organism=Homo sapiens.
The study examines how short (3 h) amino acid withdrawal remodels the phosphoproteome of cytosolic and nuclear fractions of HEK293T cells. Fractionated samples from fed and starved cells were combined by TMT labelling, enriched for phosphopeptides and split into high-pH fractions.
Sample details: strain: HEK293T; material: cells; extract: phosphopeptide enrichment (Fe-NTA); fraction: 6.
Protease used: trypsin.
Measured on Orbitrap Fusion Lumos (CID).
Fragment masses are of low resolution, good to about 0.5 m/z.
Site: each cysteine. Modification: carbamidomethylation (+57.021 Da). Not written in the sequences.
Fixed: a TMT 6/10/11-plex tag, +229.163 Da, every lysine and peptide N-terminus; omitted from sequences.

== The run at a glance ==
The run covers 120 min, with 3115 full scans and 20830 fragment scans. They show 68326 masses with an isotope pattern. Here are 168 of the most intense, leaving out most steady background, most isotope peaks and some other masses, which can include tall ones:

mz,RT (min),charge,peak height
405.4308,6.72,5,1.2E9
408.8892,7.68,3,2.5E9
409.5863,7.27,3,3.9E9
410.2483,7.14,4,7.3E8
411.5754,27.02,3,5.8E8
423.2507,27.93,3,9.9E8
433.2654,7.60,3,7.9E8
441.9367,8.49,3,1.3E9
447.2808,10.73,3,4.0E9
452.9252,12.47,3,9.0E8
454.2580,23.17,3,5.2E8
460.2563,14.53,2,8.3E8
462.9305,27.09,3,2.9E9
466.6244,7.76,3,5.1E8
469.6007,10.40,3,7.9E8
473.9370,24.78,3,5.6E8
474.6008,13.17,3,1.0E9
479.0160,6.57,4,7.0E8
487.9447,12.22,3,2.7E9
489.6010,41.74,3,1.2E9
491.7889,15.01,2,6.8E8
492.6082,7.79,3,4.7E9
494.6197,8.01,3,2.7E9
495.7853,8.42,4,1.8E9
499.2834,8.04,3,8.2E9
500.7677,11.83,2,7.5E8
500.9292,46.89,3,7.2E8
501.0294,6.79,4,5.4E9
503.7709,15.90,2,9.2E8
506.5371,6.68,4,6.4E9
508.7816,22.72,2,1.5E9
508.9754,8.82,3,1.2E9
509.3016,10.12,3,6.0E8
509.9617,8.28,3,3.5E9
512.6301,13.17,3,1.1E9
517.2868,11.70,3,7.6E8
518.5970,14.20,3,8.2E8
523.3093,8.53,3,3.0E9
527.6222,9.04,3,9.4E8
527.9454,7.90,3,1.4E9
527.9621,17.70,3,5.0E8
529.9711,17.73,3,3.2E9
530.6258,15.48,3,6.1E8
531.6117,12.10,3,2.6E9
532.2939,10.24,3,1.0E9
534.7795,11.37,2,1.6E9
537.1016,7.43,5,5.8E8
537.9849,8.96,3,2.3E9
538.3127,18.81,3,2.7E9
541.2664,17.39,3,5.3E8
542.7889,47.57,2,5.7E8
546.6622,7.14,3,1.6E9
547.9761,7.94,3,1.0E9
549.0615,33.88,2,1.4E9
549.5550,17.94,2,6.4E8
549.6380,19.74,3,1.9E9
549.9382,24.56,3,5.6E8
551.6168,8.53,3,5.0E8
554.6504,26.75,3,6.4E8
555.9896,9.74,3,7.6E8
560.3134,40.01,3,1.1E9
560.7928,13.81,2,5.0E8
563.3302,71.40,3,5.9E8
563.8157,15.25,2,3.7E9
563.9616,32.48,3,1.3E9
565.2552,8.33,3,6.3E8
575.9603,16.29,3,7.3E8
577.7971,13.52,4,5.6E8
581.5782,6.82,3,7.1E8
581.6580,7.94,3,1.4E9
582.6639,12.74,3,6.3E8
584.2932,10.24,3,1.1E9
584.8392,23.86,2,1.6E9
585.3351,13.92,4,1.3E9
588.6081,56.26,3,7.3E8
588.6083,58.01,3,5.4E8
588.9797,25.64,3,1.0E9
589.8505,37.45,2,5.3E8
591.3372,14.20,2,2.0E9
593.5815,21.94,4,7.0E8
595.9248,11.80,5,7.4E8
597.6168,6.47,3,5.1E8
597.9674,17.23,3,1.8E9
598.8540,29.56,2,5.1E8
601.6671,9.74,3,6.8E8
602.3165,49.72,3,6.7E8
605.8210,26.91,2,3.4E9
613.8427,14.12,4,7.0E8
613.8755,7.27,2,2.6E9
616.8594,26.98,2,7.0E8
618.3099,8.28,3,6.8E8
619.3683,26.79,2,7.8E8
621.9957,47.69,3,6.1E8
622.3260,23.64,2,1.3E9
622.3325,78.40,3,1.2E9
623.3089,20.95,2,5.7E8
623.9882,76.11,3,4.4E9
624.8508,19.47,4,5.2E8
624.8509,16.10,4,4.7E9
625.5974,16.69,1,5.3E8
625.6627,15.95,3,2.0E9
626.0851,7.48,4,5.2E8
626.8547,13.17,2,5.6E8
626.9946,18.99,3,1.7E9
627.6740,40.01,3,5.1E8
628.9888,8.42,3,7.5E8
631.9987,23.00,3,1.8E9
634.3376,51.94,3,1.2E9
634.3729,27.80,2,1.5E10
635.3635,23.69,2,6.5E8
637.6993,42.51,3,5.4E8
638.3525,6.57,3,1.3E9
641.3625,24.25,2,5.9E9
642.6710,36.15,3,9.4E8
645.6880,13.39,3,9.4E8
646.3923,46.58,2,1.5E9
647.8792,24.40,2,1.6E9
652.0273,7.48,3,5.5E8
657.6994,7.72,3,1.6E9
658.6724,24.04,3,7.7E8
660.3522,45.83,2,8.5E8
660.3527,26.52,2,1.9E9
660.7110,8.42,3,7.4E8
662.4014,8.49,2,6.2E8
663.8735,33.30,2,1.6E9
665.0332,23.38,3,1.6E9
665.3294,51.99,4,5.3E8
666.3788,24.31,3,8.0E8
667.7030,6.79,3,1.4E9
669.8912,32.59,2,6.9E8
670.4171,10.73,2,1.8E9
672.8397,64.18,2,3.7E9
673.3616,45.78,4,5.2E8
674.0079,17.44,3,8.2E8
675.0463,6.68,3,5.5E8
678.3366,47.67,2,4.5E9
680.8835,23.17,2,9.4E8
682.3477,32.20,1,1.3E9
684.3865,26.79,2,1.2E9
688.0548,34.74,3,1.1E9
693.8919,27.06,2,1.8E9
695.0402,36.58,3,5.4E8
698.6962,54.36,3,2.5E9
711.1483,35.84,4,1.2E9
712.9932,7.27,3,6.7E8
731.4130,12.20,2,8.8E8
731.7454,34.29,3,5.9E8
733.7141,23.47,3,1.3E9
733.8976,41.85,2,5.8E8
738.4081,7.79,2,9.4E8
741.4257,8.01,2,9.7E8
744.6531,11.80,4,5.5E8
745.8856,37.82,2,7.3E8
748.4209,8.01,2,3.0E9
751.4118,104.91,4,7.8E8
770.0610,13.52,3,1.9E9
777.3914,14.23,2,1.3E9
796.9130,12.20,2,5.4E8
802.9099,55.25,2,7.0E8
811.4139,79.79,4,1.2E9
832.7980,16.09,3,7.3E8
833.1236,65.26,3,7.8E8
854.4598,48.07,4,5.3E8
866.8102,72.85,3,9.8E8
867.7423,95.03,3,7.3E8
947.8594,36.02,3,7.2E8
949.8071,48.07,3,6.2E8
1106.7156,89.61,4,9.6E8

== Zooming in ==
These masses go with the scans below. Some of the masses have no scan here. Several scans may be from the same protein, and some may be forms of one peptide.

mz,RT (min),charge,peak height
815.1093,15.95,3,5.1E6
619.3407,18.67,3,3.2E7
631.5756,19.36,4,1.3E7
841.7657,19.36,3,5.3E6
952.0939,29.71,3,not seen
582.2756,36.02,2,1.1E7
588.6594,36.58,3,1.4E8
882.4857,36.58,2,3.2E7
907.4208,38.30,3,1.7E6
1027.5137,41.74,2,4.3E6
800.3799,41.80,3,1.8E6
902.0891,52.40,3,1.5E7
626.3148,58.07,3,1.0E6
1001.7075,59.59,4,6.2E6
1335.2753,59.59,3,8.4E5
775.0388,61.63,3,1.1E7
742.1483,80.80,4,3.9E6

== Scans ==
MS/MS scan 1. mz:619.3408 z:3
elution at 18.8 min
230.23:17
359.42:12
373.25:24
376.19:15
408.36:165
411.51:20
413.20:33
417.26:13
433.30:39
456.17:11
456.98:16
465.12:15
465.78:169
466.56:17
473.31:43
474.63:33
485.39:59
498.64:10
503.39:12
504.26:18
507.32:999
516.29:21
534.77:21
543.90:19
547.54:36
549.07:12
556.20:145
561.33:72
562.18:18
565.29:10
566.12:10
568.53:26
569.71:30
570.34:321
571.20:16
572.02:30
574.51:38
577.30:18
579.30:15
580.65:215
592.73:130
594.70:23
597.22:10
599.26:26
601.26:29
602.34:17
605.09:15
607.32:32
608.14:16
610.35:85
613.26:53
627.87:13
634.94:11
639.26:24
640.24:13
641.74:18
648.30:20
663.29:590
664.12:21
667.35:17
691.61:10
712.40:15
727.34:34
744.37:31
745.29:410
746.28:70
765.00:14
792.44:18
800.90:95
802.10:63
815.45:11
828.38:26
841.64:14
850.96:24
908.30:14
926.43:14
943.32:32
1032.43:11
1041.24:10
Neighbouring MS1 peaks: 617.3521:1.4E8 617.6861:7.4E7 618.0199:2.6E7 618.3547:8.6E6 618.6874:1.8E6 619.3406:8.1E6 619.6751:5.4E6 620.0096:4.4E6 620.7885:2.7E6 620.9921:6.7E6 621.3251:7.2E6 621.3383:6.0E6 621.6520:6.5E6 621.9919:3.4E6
Peaks accounted for: 507.32 is b5-H3PO4(2+) | 663.29 is b9-H3PO4(2+) | 745.29 is y6 | 465.78 is b4(2+) | 408.36 is b3(2+) | 556.20 is b5(2+) or b6-H3PO4(2+) | 561.33 is y4 | 746.28 is y6 isotope | 433.30 is y2 | 599.26 is b7-H3PO4(2+) | 828.38 is y7-H3PO4 | 373.25 is y6(2+) | 562.18 is y4 isotope
Best candidate: KLDDT[Phospho]PSGAGK
Confidence: 99%

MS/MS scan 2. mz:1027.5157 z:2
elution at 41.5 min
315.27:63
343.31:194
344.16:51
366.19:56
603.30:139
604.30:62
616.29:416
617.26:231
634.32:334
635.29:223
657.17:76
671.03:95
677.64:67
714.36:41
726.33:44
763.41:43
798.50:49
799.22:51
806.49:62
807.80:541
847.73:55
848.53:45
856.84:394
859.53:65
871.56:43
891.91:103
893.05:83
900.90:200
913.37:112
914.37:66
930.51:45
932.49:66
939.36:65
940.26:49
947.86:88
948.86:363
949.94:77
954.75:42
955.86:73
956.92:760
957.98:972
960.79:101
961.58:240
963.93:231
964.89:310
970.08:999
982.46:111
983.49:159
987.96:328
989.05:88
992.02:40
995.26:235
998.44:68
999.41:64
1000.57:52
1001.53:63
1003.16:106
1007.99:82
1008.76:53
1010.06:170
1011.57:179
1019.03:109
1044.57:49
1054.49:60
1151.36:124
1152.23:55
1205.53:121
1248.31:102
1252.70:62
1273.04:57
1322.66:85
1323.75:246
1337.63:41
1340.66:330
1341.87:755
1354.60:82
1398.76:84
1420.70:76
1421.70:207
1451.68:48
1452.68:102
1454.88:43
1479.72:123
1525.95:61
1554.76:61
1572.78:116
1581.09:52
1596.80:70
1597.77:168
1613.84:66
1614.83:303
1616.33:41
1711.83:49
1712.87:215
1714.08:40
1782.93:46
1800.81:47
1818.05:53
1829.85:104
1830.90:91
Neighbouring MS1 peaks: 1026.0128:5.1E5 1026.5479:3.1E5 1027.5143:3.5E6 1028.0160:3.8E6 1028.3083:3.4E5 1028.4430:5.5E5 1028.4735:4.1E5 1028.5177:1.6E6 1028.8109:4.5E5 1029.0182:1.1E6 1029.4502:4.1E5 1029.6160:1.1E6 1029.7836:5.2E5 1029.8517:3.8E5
Peaks accounted for: 807.80 is y14(2+) | 616.29 is y6-H3PO4 | 856.84 is y15(2+) or b14(2+) | 1340.66 is b10 | 1614.83 is y14 | 1323.75 is b10-NH3 | 1712.87 is b14 | 343.31 is b1 | 1597.77 is y14-NH3 | 983.49 is b7-NH3 | 603.30 is b3 | 913.37 is b6 | 982.46 is b7-H2O | 671.03 is b10(2+) | 1322.66 is b10-H2O | 1354.60 is y12 | 1596.80 is y14-H2O | 1613.84 is y15-H3PO4 | 914.37 is b6 isotope | 859.53 is y8-H3PO4 | 939.36 is y8-H2O | 315.27 is a1 | 604.30 is b3 isotope | 1054.49 is y9 | 1711.83 is y15 | 1451.68 is y13 | 726.33 is y13(2+) | 1337.63 is y12-NH3 | 714.36 is y6
Best candidate: IPYPGRSPQDLASTS[Phospho]R
Confidence: 45%
Alternative assignments: IPYPGRSPQDLAST[Phospho]SR, 35%; IPYPGRSPQDLAS[Phospho]TSR, 20%
These differ only in where the modification sits.

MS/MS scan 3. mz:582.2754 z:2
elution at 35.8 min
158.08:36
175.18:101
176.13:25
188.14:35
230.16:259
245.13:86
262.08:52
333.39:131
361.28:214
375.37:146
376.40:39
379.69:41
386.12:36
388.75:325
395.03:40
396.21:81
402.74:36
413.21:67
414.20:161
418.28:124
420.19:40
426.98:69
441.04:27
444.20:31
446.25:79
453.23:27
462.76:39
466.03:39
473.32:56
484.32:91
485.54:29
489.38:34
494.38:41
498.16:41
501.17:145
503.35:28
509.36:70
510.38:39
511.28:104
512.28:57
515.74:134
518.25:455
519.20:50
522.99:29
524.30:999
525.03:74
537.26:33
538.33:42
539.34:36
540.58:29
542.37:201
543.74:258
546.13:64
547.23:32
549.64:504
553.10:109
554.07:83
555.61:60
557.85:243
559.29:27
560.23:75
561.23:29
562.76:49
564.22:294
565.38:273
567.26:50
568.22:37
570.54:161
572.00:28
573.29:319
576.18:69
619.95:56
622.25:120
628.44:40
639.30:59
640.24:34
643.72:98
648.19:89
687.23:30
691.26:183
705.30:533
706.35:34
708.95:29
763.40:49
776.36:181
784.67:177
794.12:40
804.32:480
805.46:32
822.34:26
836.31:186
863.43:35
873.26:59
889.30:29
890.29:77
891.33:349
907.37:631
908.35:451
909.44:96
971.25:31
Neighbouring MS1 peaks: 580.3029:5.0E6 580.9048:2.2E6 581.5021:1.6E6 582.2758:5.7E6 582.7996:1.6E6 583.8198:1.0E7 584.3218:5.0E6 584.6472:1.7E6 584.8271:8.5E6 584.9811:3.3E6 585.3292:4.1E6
Peaks accounted for: 705.30 is y7-H3PO4 | 804.32 is b6-H3PO4 | 573.29 is p-H2O(2+) | 361.28 is b1 | 542.37 is y4 | 691.26 is b5-H3PO4 | 375.37 is y3 | 501.17 is y5-H3PO4 | 333.39 is a1 | 418.28 is b2 | 622.25 is b4 | 175.18 is y1 | 245.13 is y2-NH3 | 376.40 is y3 isotope | 706.35 is y7-H3PO4 isotope | 805.46 is b6-H3PO4 isotope | 444.20 is y4-H3PO4
Best candidate: MGFGS[Phospho]ISR
Confidence: 95%
Alternative assignments: MGFGSIS[Phospho]R, 5%
These differ only in where the modification sits.

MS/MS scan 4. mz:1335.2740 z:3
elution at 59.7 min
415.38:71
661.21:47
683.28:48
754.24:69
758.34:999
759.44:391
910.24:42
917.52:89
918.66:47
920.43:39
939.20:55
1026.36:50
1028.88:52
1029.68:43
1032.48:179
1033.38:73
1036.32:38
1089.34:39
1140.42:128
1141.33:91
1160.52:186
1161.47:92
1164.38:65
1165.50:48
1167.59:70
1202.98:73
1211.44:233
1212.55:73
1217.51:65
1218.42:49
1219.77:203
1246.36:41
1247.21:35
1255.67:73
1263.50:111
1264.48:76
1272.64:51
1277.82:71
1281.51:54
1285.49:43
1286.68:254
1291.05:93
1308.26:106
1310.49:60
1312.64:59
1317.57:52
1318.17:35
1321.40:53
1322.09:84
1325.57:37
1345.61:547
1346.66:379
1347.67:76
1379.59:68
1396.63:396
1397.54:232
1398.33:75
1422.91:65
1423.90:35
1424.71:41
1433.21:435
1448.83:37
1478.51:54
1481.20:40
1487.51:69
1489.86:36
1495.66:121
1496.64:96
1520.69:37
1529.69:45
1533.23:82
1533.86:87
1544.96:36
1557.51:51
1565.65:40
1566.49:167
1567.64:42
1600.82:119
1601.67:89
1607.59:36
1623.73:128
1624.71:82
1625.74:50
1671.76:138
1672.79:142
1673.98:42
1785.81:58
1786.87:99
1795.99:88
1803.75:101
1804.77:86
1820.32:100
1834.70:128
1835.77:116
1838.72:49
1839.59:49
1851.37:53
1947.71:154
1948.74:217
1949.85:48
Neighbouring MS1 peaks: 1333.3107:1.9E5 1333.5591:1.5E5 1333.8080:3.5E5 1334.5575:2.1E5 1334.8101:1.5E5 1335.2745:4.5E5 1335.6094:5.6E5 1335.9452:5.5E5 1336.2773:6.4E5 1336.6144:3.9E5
Peaks accounted for: 758.34 is y6 | 1345.61 is b12 | 1396.63 is y12 | 759.44 is y6 isotope | 1346.66 is b12 isotope | 1211.44 is y10 | 1397.54 is y12 isotope | 1219.77 is b23(2+) | 1160.52 is b10 | 1032.48 is b8 | 1672.79 is b16 isotope | 1671.76 is b16 | 1834.70 is b17 | 1140.42 is y9 | 1623.73 is y15 | 1495.66 is y13 | 1600.82 is b15 | 1835.77 is b17 isotope | 1496.64 is y13 isotope | 1161.47 is b10 isotope | 1141.33 is y9 isotope | 917.52 is b7 | 1601.67 is b15 isotope | 1624.71 is y15 isotope | 1533.23 is b30(2+) | 1212.55 is y10 isotope | 1033.38 is b8 isotope | 754.24 is b6 | 1379.59 is y12-NH3 | 1217.51 is b11 | 1317.57 is a12 | 1028.88 is y19(2+) | 1026.36 is y8 | 1838.72 is y17 | 1839.59 is y17 isotope | 1218.42 is b11 isotope | 683.28 is b5 | 918.66 is b7 isotope | 661.21 is y5 | 1529.69 is b14 | 1424.71 is b13-H2O | 1089.34 is b9 | 1325.57 is y11 | 1489.86 is b29(2+)
Best candidate: GQPGNAYDGAGQPSAAYLSMSQGAVANANST[Phospho]PPPYER
Confidence: 90%
Alternative assignments: GQPGNAYDGAGQPSAAYLSMSQGAVANANS[Phospho]TPPPYER, 5%
These differ only in where the modification sits.

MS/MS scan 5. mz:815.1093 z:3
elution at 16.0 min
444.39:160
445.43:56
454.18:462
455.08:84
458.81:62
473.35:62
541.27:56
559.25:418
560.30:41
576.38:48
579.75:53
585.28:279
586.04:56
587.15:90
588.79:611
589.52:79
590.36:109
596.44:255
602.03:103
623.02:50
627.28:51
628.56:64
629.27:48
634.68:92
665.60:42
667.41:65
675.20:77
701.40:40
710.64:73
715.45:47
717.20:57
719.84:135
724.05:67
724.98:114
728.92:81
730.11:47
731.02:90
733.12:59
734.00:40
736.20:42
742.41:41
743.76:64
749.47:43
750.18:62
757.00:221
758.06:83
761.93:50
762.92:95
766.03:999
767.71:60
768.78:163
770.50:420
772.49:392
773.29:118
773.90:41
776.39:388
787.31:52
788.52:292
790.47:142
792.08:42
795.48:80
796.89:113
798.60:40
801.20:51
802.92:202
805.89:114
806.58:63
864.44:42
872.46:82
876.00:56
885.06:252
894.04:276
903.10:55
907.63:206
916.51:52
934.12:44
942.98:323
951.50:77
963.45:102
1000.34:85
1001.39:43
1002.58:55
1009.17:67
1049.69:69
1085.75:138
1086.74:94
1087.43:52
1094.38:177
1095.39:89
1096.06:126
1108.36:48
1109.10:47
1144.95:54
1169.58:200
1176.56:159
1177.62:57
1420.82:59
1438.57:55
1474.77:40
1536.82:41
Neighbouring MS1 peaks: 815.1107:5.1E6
Peaks accounted for: 588.79 is y7(2+) | 454.18 is y4(2+) | 559.25 is b3 | 942.98 is y11(2+) | 585.28 is b7-H3PO4(2+) | 894.04 is y11-H3PO4(2+) | 907.63 is y4 | 1169.58 is b7-H3PO4 | 768.78 is b10(2+) | 444.39 is b2 | 1176.56 is y7 | 719.84 is b10-H3PO4(2+) | 634.68 is b7(2+) | 1000.34 is y12(2+) | 951.50 is y12-H3PO4(2+) | 1009.17 is y13-H3PO4(2+) | 1177.62 is y7 isotope | 541.27 is b3-H2O | 445.43 is b2 isotope | 916.51 is b4 | 560.30 is b3 isotope | 1536.82 is b10
Best candidate: VDDKPSS[Phospho]PGDSSKK
Confidence: 90%
Alternative assignments: VDDKPS[Phospho]SPGDSSKK, 5%
These differ only in where the modification sits.

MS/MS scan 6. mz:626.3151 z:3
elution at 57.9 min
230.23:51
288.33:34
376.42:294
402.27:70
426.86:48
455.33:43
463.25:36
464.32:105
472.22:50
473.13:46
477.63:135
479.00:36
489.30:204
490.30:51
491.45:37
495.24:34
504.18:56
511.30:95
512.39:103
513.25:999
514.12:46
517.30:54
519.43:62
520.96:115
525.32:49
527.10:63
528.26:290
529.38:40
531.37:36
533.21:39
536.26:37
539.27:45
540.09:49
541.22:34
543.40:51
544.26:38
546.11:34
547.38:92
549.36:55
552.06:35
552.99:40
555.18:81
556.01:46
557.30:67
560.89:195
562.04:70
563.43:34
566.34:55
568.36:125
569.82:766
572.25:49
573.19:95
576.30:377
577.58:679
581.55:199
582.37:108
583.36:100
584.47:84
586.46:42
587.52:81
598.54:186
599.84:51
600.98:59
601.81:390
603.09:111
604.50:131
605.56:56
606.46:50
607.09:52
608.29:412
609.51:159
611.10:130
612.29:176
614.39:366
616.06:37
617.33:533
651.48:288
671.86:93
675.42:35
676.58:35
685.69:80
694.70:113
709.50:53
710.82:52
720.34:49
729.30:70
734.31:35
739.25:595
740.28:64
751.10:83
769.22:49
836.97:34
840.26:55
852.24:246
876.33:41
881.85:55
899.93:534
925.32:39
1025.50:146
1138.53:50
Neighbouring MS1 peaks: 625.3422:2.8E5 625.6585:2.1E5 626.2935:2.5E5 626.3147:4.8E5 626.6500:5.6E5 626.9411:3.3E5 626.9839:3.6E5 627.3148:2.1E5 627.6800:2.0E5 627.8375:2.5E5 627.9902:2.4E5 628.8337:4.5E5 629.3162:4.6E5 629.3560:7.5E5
Peaks accounted for: 513.25 is b8(2+) | 569.82 is b9(2+) | 739.25 is y6 | 576.30 is y5 | 651.48 is b10(2+) | 852.24 is b14(2+) | 489.30 is y4 | 560.89 is b9-H2O(2+) | 1025.50 is b8 | 477.63 is b7(2+) | 520.96 is b9-H3PO4(2+) | 694.70 is b11(2+) | 464.32 is b8-H3PO4(2+) | 671.86 is y12-H2O(2+) | 555.18 is y10(2+) | 740.28 is y6 isotope | 519.43 is y9(2+) | 517.30 is b3 | 490.30 is y4 isotope | 1138.53 is b9 | 472.22 is y4-NH3 | 426.86 is y7(2+) | 675.42 is y13-H3PO4(2+)
Best candidate: LSSAT[Phospho]ANALYSSNLR
Confidence: 50%
Alternative assignments: LSS[Phospho]ATANALYSSNLR, 25%; LS[Phospho]SATANALYSSNLR, 15%
These differ only in where the modification sits.

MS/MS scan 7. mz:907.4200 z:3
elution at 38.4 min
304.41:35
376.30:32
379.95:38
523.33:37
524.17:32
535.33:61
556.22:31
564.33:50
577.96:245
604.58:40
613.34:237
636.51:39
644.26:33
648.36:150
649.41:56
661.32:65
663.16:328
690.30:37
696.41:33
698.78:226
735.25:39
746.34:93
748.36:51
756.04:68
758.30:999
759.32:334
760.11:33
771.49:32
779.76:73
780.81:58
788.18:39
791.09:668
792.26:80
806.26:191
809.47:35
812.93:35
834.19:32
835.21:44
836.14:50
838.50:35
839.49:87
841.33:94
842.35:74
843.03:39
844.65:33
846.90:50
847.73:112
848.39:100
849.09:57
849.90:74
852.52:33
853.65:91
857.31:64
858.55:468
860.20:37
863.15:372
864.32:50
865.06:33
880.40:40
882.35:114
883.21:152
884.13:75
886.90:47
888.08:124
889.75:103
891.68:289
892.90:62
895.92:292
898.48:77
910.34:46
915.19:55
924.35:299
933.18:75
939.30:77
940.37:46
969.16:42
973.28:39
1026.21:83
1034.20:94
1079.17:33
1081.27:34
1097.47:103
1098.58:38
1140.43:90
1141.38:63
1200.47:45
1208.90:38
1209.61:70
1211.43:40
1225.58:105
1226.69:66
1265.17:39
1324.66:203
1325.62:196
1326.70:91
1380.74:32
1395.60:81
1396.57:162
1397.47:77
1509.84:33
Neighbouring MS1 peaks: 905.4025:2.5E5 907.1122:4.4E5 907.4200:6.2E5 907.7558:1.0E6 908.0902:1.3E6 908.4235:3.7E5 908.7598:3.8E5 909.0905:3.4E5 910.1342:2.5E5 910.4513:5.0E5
Relative to scan 4, this peptide measures about 1283.56 Da lighter. The peaks in common include scan 4's y5, y6, y9, y10 and y12. Shifted by that mass, divided by the ion's charge: that scan's b23(2+) to 577.96 (b9(2+) here), b29(2+) to 847.73 (b15(2+) here), b30(2+) to 891.68 (b16(2+) here).
Peaks accounted for: 758.30 is y6 | 791.09 is b14(2+) | 759.32 is y6 isotope | 663.16 is y11(2+) or b11(2+) | 891.68 is b16(2+) | 577.96 is b9(2+) | 613.34 is b10(2+) | 698.78 is y12(2+) or b12(2+) | 1324.66 is b11 | 1396.57 is y12 | 648.36 is b4 | 882.35 is b6 | 847.73 is b15(2+) | 1225.58 is b10 | 1097.47 is b8 | 841.33 is y7-H3PO4 | 746.34 is b13-H2O(2+) | 1140.43 is y9 | 1395.60 is b12 | 939.30 is y7 | 1397.47 is y12 isotope | 1226.69 is b10 isotope | 661.32 is y5 | 1141.38 is y9 isotope | 535.33 is b3 | 649.41 is b4 isotope | 748.36 is y13(2+) | 564.33 is y4 | 940.37 is y7 isotope | 1211.43 is y10 | 1098.58 is b8 isotope | 1509.84 is b13 | 644.26 is y5-NH3
Best candidate: AAYLSM[Oxidation]SQGAVANANST[Phospho]PPPYER
Confidence: 95%

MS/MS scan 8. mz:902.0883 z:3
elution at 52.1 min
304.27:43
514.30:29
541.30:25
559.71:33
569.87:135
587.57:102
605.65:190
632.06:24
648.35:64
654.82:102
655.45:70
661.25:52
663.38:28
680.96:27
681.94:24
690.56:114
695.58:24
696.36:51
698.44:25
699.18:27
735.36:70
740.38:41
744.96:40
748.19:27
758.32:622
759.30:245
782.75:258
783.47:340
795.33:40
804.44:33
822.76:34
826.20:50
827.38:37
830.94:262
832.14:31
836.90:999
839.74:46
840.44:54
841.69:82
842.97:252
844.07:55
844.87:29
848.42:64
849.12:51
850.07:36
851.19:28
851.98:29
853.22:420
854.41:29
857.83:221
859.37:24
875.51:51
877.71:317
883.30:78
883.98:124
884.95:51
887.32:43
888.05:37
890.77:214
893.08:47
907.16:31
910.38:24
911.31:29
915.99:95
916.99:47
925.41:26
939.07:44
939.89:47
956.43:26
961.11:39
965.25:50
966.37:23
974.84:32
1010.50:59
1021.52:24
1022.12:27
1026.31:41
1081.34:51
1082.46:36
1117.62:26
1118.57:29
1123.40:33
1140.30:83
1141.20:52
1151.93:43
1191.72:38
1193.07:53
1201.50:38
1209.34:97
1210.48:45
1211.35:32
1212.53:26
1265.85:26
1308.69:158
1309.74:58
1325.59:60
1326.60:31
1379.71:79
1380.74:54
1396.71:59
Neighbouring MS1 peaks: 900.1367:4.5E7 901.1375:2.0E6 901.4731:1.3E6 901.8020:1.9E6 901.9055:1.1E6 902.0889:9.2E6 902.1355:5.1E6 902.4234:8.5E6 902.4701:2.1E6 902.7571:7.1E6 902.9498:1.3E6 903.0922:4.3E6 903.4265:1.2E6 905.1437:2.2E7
Relative to scan 7, the neutral mass is about 16.00 Da lighter. Recurring here: scan 7's b4, y5, y6 and y9. Shifted by that mass, divided by the ion's charge: scan 7's b9(2+) to 569.87, b10 to 1209.34, b11 to 1308.69, b12 to 1379.71, b14(2+) to 782.75.
Peaks accounted for: 758.32 is y6 | 830.94 is b15-H2O(2+) | 782.75 is b14(2+) | 759.30 is y6 isotope | 1308.69 is b11 | 569.87 is b9(2+) | 690.56 is b12(2+) | 1209.34 is b10 | 1140.30 is y9 | 1379.71 is b12 | 735.36 is b5 | 648.35 is b4 | 848.42 is b6-H2O | 1325.59 is y11 | 1309.74 is b11 isotope | 1380.74 is b12 isotope | 1141.20 is y9 isotope | 661.25 is y5 | 1210.48 is b10 isotope | 1026.31 is y8 | 1326.60 is y11 isotope
Best candidate: AAYLSMSQGAVANANST[Phospho]PPPYER
Confidence: 80%
Alternative assignments: AAYLSMSQGAVANANS[Phospho]TPPPYER, 15%
These differ only in where the modification sits.

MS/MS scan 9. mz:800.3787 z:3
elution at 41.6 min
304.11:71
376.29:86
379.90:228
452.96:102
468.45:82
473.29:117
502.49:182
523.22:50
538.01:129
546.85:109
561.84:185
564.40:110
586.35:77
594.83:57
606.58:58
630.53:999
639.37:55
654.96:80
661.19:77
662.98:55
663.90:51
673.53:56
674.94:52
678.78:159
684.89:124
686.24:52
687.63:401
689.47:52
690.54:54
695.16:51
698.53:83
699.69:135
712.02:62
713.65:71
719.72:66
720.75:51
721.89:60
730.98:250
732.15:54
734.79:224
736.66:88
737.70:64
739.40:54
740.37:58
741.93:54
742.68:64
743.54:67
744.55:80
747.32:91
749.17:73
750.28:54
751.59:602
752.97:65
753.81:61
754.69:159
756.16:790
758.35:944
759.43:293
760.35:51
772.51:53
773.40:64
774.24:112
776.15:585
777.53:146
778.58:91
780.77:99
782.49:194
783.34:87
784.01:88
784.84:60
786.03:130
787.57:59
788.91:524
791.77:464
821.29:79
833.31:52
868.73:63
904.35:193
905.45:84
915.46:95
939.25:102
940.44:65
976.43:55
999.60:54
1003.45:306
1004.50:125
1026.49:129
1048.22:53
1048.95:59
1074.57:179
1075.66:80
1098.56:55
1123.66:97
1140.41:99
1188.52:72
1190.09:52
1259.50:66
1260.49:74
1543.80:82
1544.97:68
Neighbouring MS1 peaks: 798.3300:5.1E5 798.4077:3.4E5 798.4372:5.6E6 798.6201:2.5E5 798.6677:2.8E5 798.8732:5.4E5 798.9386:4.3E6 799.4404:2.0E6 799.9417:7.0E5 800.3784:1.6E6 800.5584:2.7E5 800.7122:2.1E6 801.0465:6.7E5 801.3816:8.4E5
Against scan 4, this peptide measures about 1604.69 Da lighter. Shared peaks include scan 4's y5, y6, y8 and y9. Moved by the same mass, divided by the ion's charge: that scan's b29(2+) to 687.63 (b12(2+) here), b30(2+) to 730.98 (b13(2+) here).
Peaks accounted for: 630.53 is b11(2+) | 758.35 is y6 | 776.15 is b5 | 687.63 is b12(2+) | 1003.45 is b8 | 759.43 is y6 isotope | 730.98 is b13(2+) | 734.79 is y14-H3PO4(2+) | 904.35 is b7 | 1074.57 is b9 | 1026.49 is y8 | 1004.50 is b8 isotope | 564.40 is y4 | 939.25 is y7 | 1140.41 is y9 | 784.01 is y14(2+) | 905.45 is b7 isotope | 1543.80 is b14-H3PO4 | 1075.66 is b9 isotope | 661.19 is y5 | 1188.52 is b10 | 304.11 is y2 | 1544.97 is b14-H3PO4 isotope | 1259.50 is b11 | 940.44 is y7 isotope | 594.83 is b10(2+) | 999.60 is b18-H3PO4(2+) | 772.51 is b14-H3PO4(2+) | 833.31 is b6
Best candidate: LSMSQGAVANANST[Phospho]PPPYER
Confidence: 90%
Alternative assignments: LSMSQGAVANANS[Phospho]TPPPYER, 5%
These differ only in where the modification sits.

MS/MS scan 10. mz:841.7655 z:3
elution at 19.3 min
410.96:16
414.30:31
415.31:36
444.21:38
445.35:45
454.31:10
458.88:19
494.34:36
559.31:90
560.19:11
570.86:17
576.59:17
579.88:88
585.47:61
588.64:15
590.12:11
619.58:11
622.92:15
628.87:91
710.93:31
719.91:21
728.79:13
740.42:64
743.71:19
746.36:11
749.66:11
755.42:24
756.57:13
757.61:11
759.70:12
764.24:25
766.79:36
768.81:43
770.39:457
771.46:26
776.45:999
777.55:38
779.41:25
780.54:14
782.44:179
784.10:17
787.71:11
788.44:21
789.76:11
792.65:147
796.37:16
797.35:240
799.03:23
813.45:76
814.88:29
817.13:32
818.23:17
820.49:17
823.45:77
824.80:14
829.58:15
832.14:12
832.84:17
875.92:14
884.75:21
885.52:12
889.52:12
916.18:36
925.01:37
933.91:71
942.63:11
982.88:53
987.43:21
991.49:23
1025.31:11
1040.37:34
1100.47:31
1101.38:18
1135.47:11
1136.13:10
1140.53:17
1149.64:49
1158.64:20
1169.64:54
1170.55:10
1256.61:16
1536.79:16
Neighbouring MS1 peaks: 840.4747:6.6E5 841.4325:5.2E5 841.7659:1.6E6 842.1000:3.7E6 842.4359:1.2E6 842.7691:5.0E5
Relative to scan 5, this peptide measures about 79.97 Da heavier. Recurring here: scan 5's b2, b3 and b10(2+). Moved by the same mass, divided by the ion's charge: scan 5's y4 to 987.43, y4(2+) to 494.34, y7(2+) to 628.87, y11(2+) to 982.88, y12(2+) to 1040.37.
Peaks accounted for: 628.87 is y7(2+) | 559.31 is b3 | 579.88 is y7-H3PO4(2+) | 933.91 is y11-H3PO4(2+) | 585.47 is b7-H3PO4(2+) | 1169.64 is b7-H3PO4 | 982.88 is y11(2+) | 445.35 is y4-H3PO4(2+) | 768.81 is b10(2+) | 444.21 is b2 | 494.34 is y4(2+) | 1040.37 is y12(2+) | 1100.47 is b6 | 755.42 is y10-H3PO4(2+) | 991.49 is y12-H3PO4(2+) | 719.91 is b10-H3PO4(2+) | 987.43 is y4 | 1158.64 is y7-H3PO4 | 1101.38 is b6 isotope | 560.19 is b3 isotope | 1170.55 is b7-H3PO4 isotope
Best candidate: VDDKPSS[Phospho]PGDS[Phospho]SKK
Confidence: 85%
Alternative assignments: VDDKPSS[Phospho]PGDSS[Phospho]KK, 5%; VDDKPS[Phospho]SPGDS[Phospho]SKK, 5%
These differ only in where the modification sits.

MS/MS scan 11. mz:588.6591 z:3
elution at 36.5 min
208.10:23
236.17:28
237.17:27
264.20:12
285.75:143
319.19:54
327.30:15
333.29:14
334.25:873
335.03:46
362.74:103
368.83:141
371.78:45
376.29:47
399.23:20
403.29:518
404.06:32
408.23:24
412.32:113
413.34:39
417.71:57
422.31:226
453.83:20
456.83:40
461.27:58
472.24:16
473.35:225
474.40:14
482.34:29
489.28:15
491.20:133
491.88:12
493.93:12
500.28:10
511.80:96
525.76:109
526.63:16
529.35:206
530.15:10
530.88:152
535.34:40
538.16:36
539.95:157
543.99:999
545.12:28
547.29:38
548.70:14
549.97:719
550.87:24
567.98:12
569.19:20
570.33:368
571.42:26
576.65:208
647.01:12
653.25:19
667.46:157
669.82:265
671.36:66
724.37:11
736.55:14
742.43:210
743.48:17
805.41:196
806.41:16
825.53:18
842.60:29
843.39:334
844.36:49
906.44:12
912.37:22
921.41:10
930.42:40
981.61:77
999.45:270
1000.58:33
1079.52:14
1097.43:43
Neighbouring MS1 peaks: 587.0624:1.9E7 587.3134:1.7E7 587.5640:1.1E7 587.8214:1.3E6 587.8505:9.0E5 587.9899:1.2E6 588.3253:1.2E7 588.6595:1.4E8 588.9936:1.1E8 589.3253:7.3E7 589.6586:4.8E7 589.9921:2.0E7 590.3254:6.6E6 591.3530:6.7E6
Peaks accounted for: 334.25 is y4(2+) | 570.33 is y3 or b4 | 843.39 is b7 | 999.45 is b9-H3PO4 | 422.31 is b7(2+) | 473.35 is y2 | 742.43 is b6 | 667.46 is y4 | 285.75 is y3(2+) or b4(2+) | 368.83 is y5-H3PO4(2+) | 412.32 is y6-H3PO4(2+) | 362.74 is b6-H2O(2+) | 511.80 is y7(2+) | 671.36 is b5 | 461.27 is y6(2+) | 417.71 is y5(2+) | 844.36 is b7 isotope | 376.29 is y1 | 371.78 is b6(2+) | 1097.43 is b9 | 930.42 is b8 | 456.83 is b8-H2O(2+) | 547.29 is y8(2+) | 1000.58 is b9-H3PO4 isotope | 743.48 is b6 isotope | 474.40 is y2 isotope | 921.41 is y6
Best candidate: LVGATATSS[Phospho]PPPK
Confidence: 98%

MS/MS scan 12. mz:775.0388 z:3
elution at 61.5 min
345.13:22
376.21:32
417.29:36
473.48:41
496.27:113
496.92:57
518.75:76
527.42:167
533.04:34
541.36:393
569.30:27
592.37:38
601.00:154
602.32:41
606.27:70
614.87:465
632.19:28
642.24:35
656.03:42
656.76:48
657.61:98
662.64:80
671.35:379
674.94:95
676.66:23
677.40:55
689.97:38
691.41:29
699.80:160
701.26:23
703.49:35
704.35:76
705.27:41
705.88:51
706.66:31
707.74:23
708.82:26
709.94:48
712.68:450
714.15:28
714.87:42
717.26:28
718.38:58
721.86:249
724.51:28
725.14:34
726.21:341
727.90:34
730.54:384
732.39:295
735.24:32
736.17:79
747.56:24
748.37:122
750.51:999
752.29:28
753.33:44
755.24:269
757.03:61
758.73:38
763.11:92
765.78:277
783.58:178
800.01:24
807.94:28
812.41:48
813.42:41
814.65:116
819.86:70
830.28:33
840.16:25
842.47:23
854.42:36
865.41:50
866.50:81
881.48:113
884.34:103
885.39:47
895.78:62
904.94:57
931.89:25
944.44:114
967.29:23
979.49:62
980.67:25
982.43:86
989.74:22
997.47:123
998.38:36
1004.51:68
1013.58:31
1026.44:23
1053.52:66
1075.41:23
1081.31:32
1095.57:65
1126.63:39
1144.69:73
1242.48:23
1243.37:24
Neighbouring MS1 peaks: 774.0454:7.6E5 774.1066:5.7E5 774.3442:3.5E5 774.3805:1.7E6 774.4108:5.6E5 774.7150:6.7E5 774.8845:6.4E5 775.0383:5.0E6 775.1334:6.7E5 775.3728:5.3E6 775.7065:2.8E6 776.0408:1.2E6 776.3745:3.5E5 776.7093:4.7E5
Peaks accounted for: 614.87 is b8(2+) | 541.36 is b7(2+) or y13(3+) | 671.35 is b9(2+) | 721.86 is b10(2+) | 783.58 is y7-H3PO4 | 997.47 is y9-H3PO4 | 944.44 is b6 | 881.48 is y7 | 884.34 is y8-H3PO4 | 982.43 is y8 | 1144.69 is y10-H3PO4 | 1095.57 is y9 | 904.94 is b14-H3PO4(2+) | 885.39 is y8-H3PO4 isotope | 998.38 is y9-H3PO4 isotope | 854.42 is b13-H3PO4(2+) | 417.29 is y3 | 345.13 is b1
Best candidate: DGWNQNHFITPVS[Phospho]TLER
Confidence: 85%
Alternative assignments: DGWNQNHFITPVST[Phospho]LER, 10%
These differ only in where the modification sits.

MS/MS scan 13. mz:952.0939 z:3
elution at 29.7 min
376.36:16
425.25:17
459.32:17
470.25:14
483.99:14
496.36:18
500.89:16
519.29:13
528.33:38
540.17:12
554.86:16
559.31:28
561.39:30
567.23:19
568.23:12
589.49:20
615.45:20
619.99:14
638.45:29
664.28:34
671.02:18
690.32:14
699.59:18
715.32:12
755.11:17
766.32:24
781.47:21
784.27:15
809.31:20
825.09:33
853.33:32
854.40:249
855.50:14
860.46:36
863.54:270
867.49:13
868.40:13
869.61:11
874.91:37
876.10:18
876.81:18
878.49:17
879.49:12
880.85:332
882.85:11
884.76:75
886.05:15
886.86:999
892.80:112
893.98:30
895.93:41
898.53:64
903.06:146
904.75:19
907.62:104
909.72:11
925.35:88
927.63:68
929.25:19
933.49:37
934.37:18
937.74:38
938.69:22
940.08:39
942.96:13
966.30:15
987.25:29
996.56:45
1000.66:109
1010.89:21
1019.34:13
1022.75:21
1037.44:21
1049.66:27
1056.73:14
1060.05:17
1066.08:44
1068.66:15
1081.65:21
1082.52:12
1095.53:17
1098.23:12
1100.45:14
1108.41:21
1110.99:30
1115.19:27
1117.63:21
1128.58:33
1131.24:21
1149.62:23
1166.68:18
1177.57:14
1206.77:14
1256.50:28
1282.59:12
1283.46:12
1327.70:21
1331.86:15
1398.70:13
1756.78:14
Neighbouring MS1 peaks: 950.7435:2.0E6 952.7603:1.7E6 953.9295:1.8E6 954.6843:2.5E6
Peaks accounted for: 886.86 is y17-H2O(2+) | 863.54 is y8 | 1000.66 is y9 | 1066.08 is y21-H3PO4(2+) | 895.93 is y17(2+) | 528.33 is b3-H3PO4 | 933.49 is b6-H2O | 860.46 is y16(2+) | 664.28 is y12(2+) | 825.09 is y15(2+) | 1128.58 is y10 | 853.33 is b6-H3PO4 | 987.25 is y19-H3PO4(2+) | 638.45 is y6 | 1256.50 is y11 | 1115.19 is y21(2+) | 1149.62 is y22-H3PO4(2+) | 1037.44 is b8-H3PO4 | 1022.75 is y20-H3PO4(2+) | 1131.24 is b20-H3PO4(2+) | 781.47 is y14(2+) | 1327.70 is y12 | 1117.63 is b8-H2O | 615.45 is b4-H3PO4 | 934.37 is b6-H2O isotope
Best candidate: TQS[Phospho]SAS[Phospho]LAASYAAQQHPQAAASYR
Confidence: 75%
Alternative assignments: TQSS[Phospho]AS[Phospho]LAASYAAQQHPQAAASYR, 5%; T[Phospho]QSSAS[Phospho]LAASYAAQQHPQAAASYR, 5%; TQS[Phospho]S[Phospho]ASLAASYAAQQHPQAAASYR, 5%
These differ only in where the modification sits.

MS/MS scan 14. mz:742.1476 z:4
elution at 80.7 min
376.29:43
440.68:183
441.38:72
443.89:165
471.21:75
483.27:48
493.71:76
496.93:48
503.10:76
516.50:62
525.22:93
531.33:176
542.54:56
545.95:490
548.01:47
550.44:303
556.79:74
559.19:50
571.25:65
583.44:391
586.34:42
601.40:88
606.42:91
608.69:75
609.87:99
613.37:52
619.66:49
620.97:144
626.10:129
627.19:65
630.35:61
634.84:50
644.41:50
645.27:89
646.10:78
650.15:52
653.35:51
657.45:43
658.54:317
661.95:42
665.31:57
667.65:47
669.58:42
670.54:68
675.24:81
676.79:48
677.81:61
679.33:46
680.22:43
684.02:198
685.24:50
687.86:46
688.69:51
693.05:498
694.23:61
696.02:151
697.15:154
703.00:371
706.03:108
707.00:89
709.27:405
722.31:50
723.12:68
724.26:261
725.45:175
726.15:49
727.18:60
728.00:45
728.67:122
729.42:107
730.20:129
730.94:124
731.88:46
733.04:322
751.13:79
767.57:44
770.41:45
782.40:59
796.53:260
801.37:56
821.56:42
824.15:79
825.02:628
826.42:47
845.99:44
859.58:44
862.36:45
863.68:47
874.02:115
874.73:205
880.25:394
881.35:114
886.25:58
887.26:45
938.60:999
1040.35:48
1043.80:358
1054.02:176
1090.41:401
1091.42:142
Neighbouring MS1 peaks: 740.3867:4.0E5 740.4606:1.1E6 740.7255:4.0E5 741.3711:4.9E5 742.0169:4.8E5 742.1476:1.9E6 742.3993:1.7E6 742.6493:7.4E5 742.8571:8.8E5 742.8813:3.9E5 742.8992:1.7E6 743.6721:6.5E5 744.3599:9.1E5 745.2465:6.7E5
Peaks accounted for: 938.60 is b14(2+) | 825.02 is b12(2+) | 545.95 is y10(2+) | 1090.41 is y10 | 880.25 is y8 | 1043.80 is b16(2+) | 796.53 is b11(2+) | 874.73 is b13(2+) | 440.68 is y8(2+) | 443.89 is b4(2+) | 1091.42 is y10 isotope | 881.35 is y8 isotope | 609.87 is y11(2+) | 606.42 is b7(2+) | 782.40 is y8-H3PO4 | 559.19 is y5
Best candidate: SKPDPEVGPLLGVQPLPGS[Phospho]PTADR
Confidence: 85%
Alternative assignments: SKPDPEVGPLLGVQPLPGSPT[Phospho]ADR, 15%
These differ only in where the modification sits.

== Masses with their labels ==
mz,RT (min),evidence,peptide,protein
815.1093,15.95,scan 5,VDDKPSS[Phospho]PGDSSKK (site uncertain),CBX8
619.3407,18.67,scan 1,KLDDT[Phospho]PSGAGK,CBX8
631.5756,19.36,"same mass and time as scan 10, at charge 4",VDDKPSS[Phospho]PGDS[Phospho]SKK (site uncertain),CBX8
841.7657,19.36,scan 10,VDDKPSS[Phospho]PGDS[Phospho]SKK (site uncertain),CBX8
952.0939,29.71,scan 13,TQS[Phospho]SAS[Phospho]LAASYAAQQHPQAAASYR (site uncertain),RBM14
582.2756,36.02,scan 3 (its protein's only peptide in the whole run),MGFGS[Phospho]ISR (site uncertain),KAZN (rests on one peptide)
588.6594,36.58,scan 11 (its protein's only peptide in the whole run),LVGATATSS[Phospho]PPPK,FYTTD1 (rests on one peptide)
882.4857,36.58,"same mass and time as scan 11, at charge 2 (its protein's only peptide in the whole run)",LVGATATSS[Phospho]PPPK,FYTTD1 (rests on one peptide)
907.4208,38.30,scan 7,AAYLSM[Oxidation]SQGAVANANST[Phospho]PPPYER,RBM14
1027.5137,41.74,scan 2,IPYPGRSPQDLASTS[Phospho]R (site uncertain),CBX8
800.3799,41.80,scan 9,LSMSQGAVANANST[Phospho]PPPYER (site uncertain),RBM14
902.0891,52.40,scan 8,AAYLSMSQGAVANANST[Phospho]PPPYER (site uncertain),RBM14
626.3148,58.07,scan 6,LSSAT[Phospho]ANALYSSNLR (site uncertain),FAM83H
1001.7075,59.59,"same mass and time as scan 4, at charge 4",GQPGNAYDGAGQPSAAYLSMSQGAVANANST[Phospho]PPPYER (site uncertain),RBM14
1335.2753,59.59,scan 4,GQPGNAYDGAGQPSAAYLSMSQGAVANANST[Phospho]PPPYER (site uncertain),RBM14
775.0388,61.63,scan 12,DGWNQNHFITPVS[Phospho]TLER (site uncertain),PKP4
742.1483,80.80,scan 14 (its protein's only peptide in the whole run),SKPDPEVGPLLGVQPLPGS[Phospho]PTADR (site uncertain),ZBTB3 (rests on one peptide)

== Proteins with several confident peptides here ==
- Scans 1, 2, 5 and 10: 3 peptides of Chromobox protein homolog 8 (CBX8, Q9HC52). These scans cover residues 104-119, 185-198 and 230-240 of its 389 residues.
- Scans 4, 7, 8, 9 and 13: 4 peptides of RNA-binding protein 14 (RBM14, Q96PK6). These scans cover residues 518-578 of its 669 residues.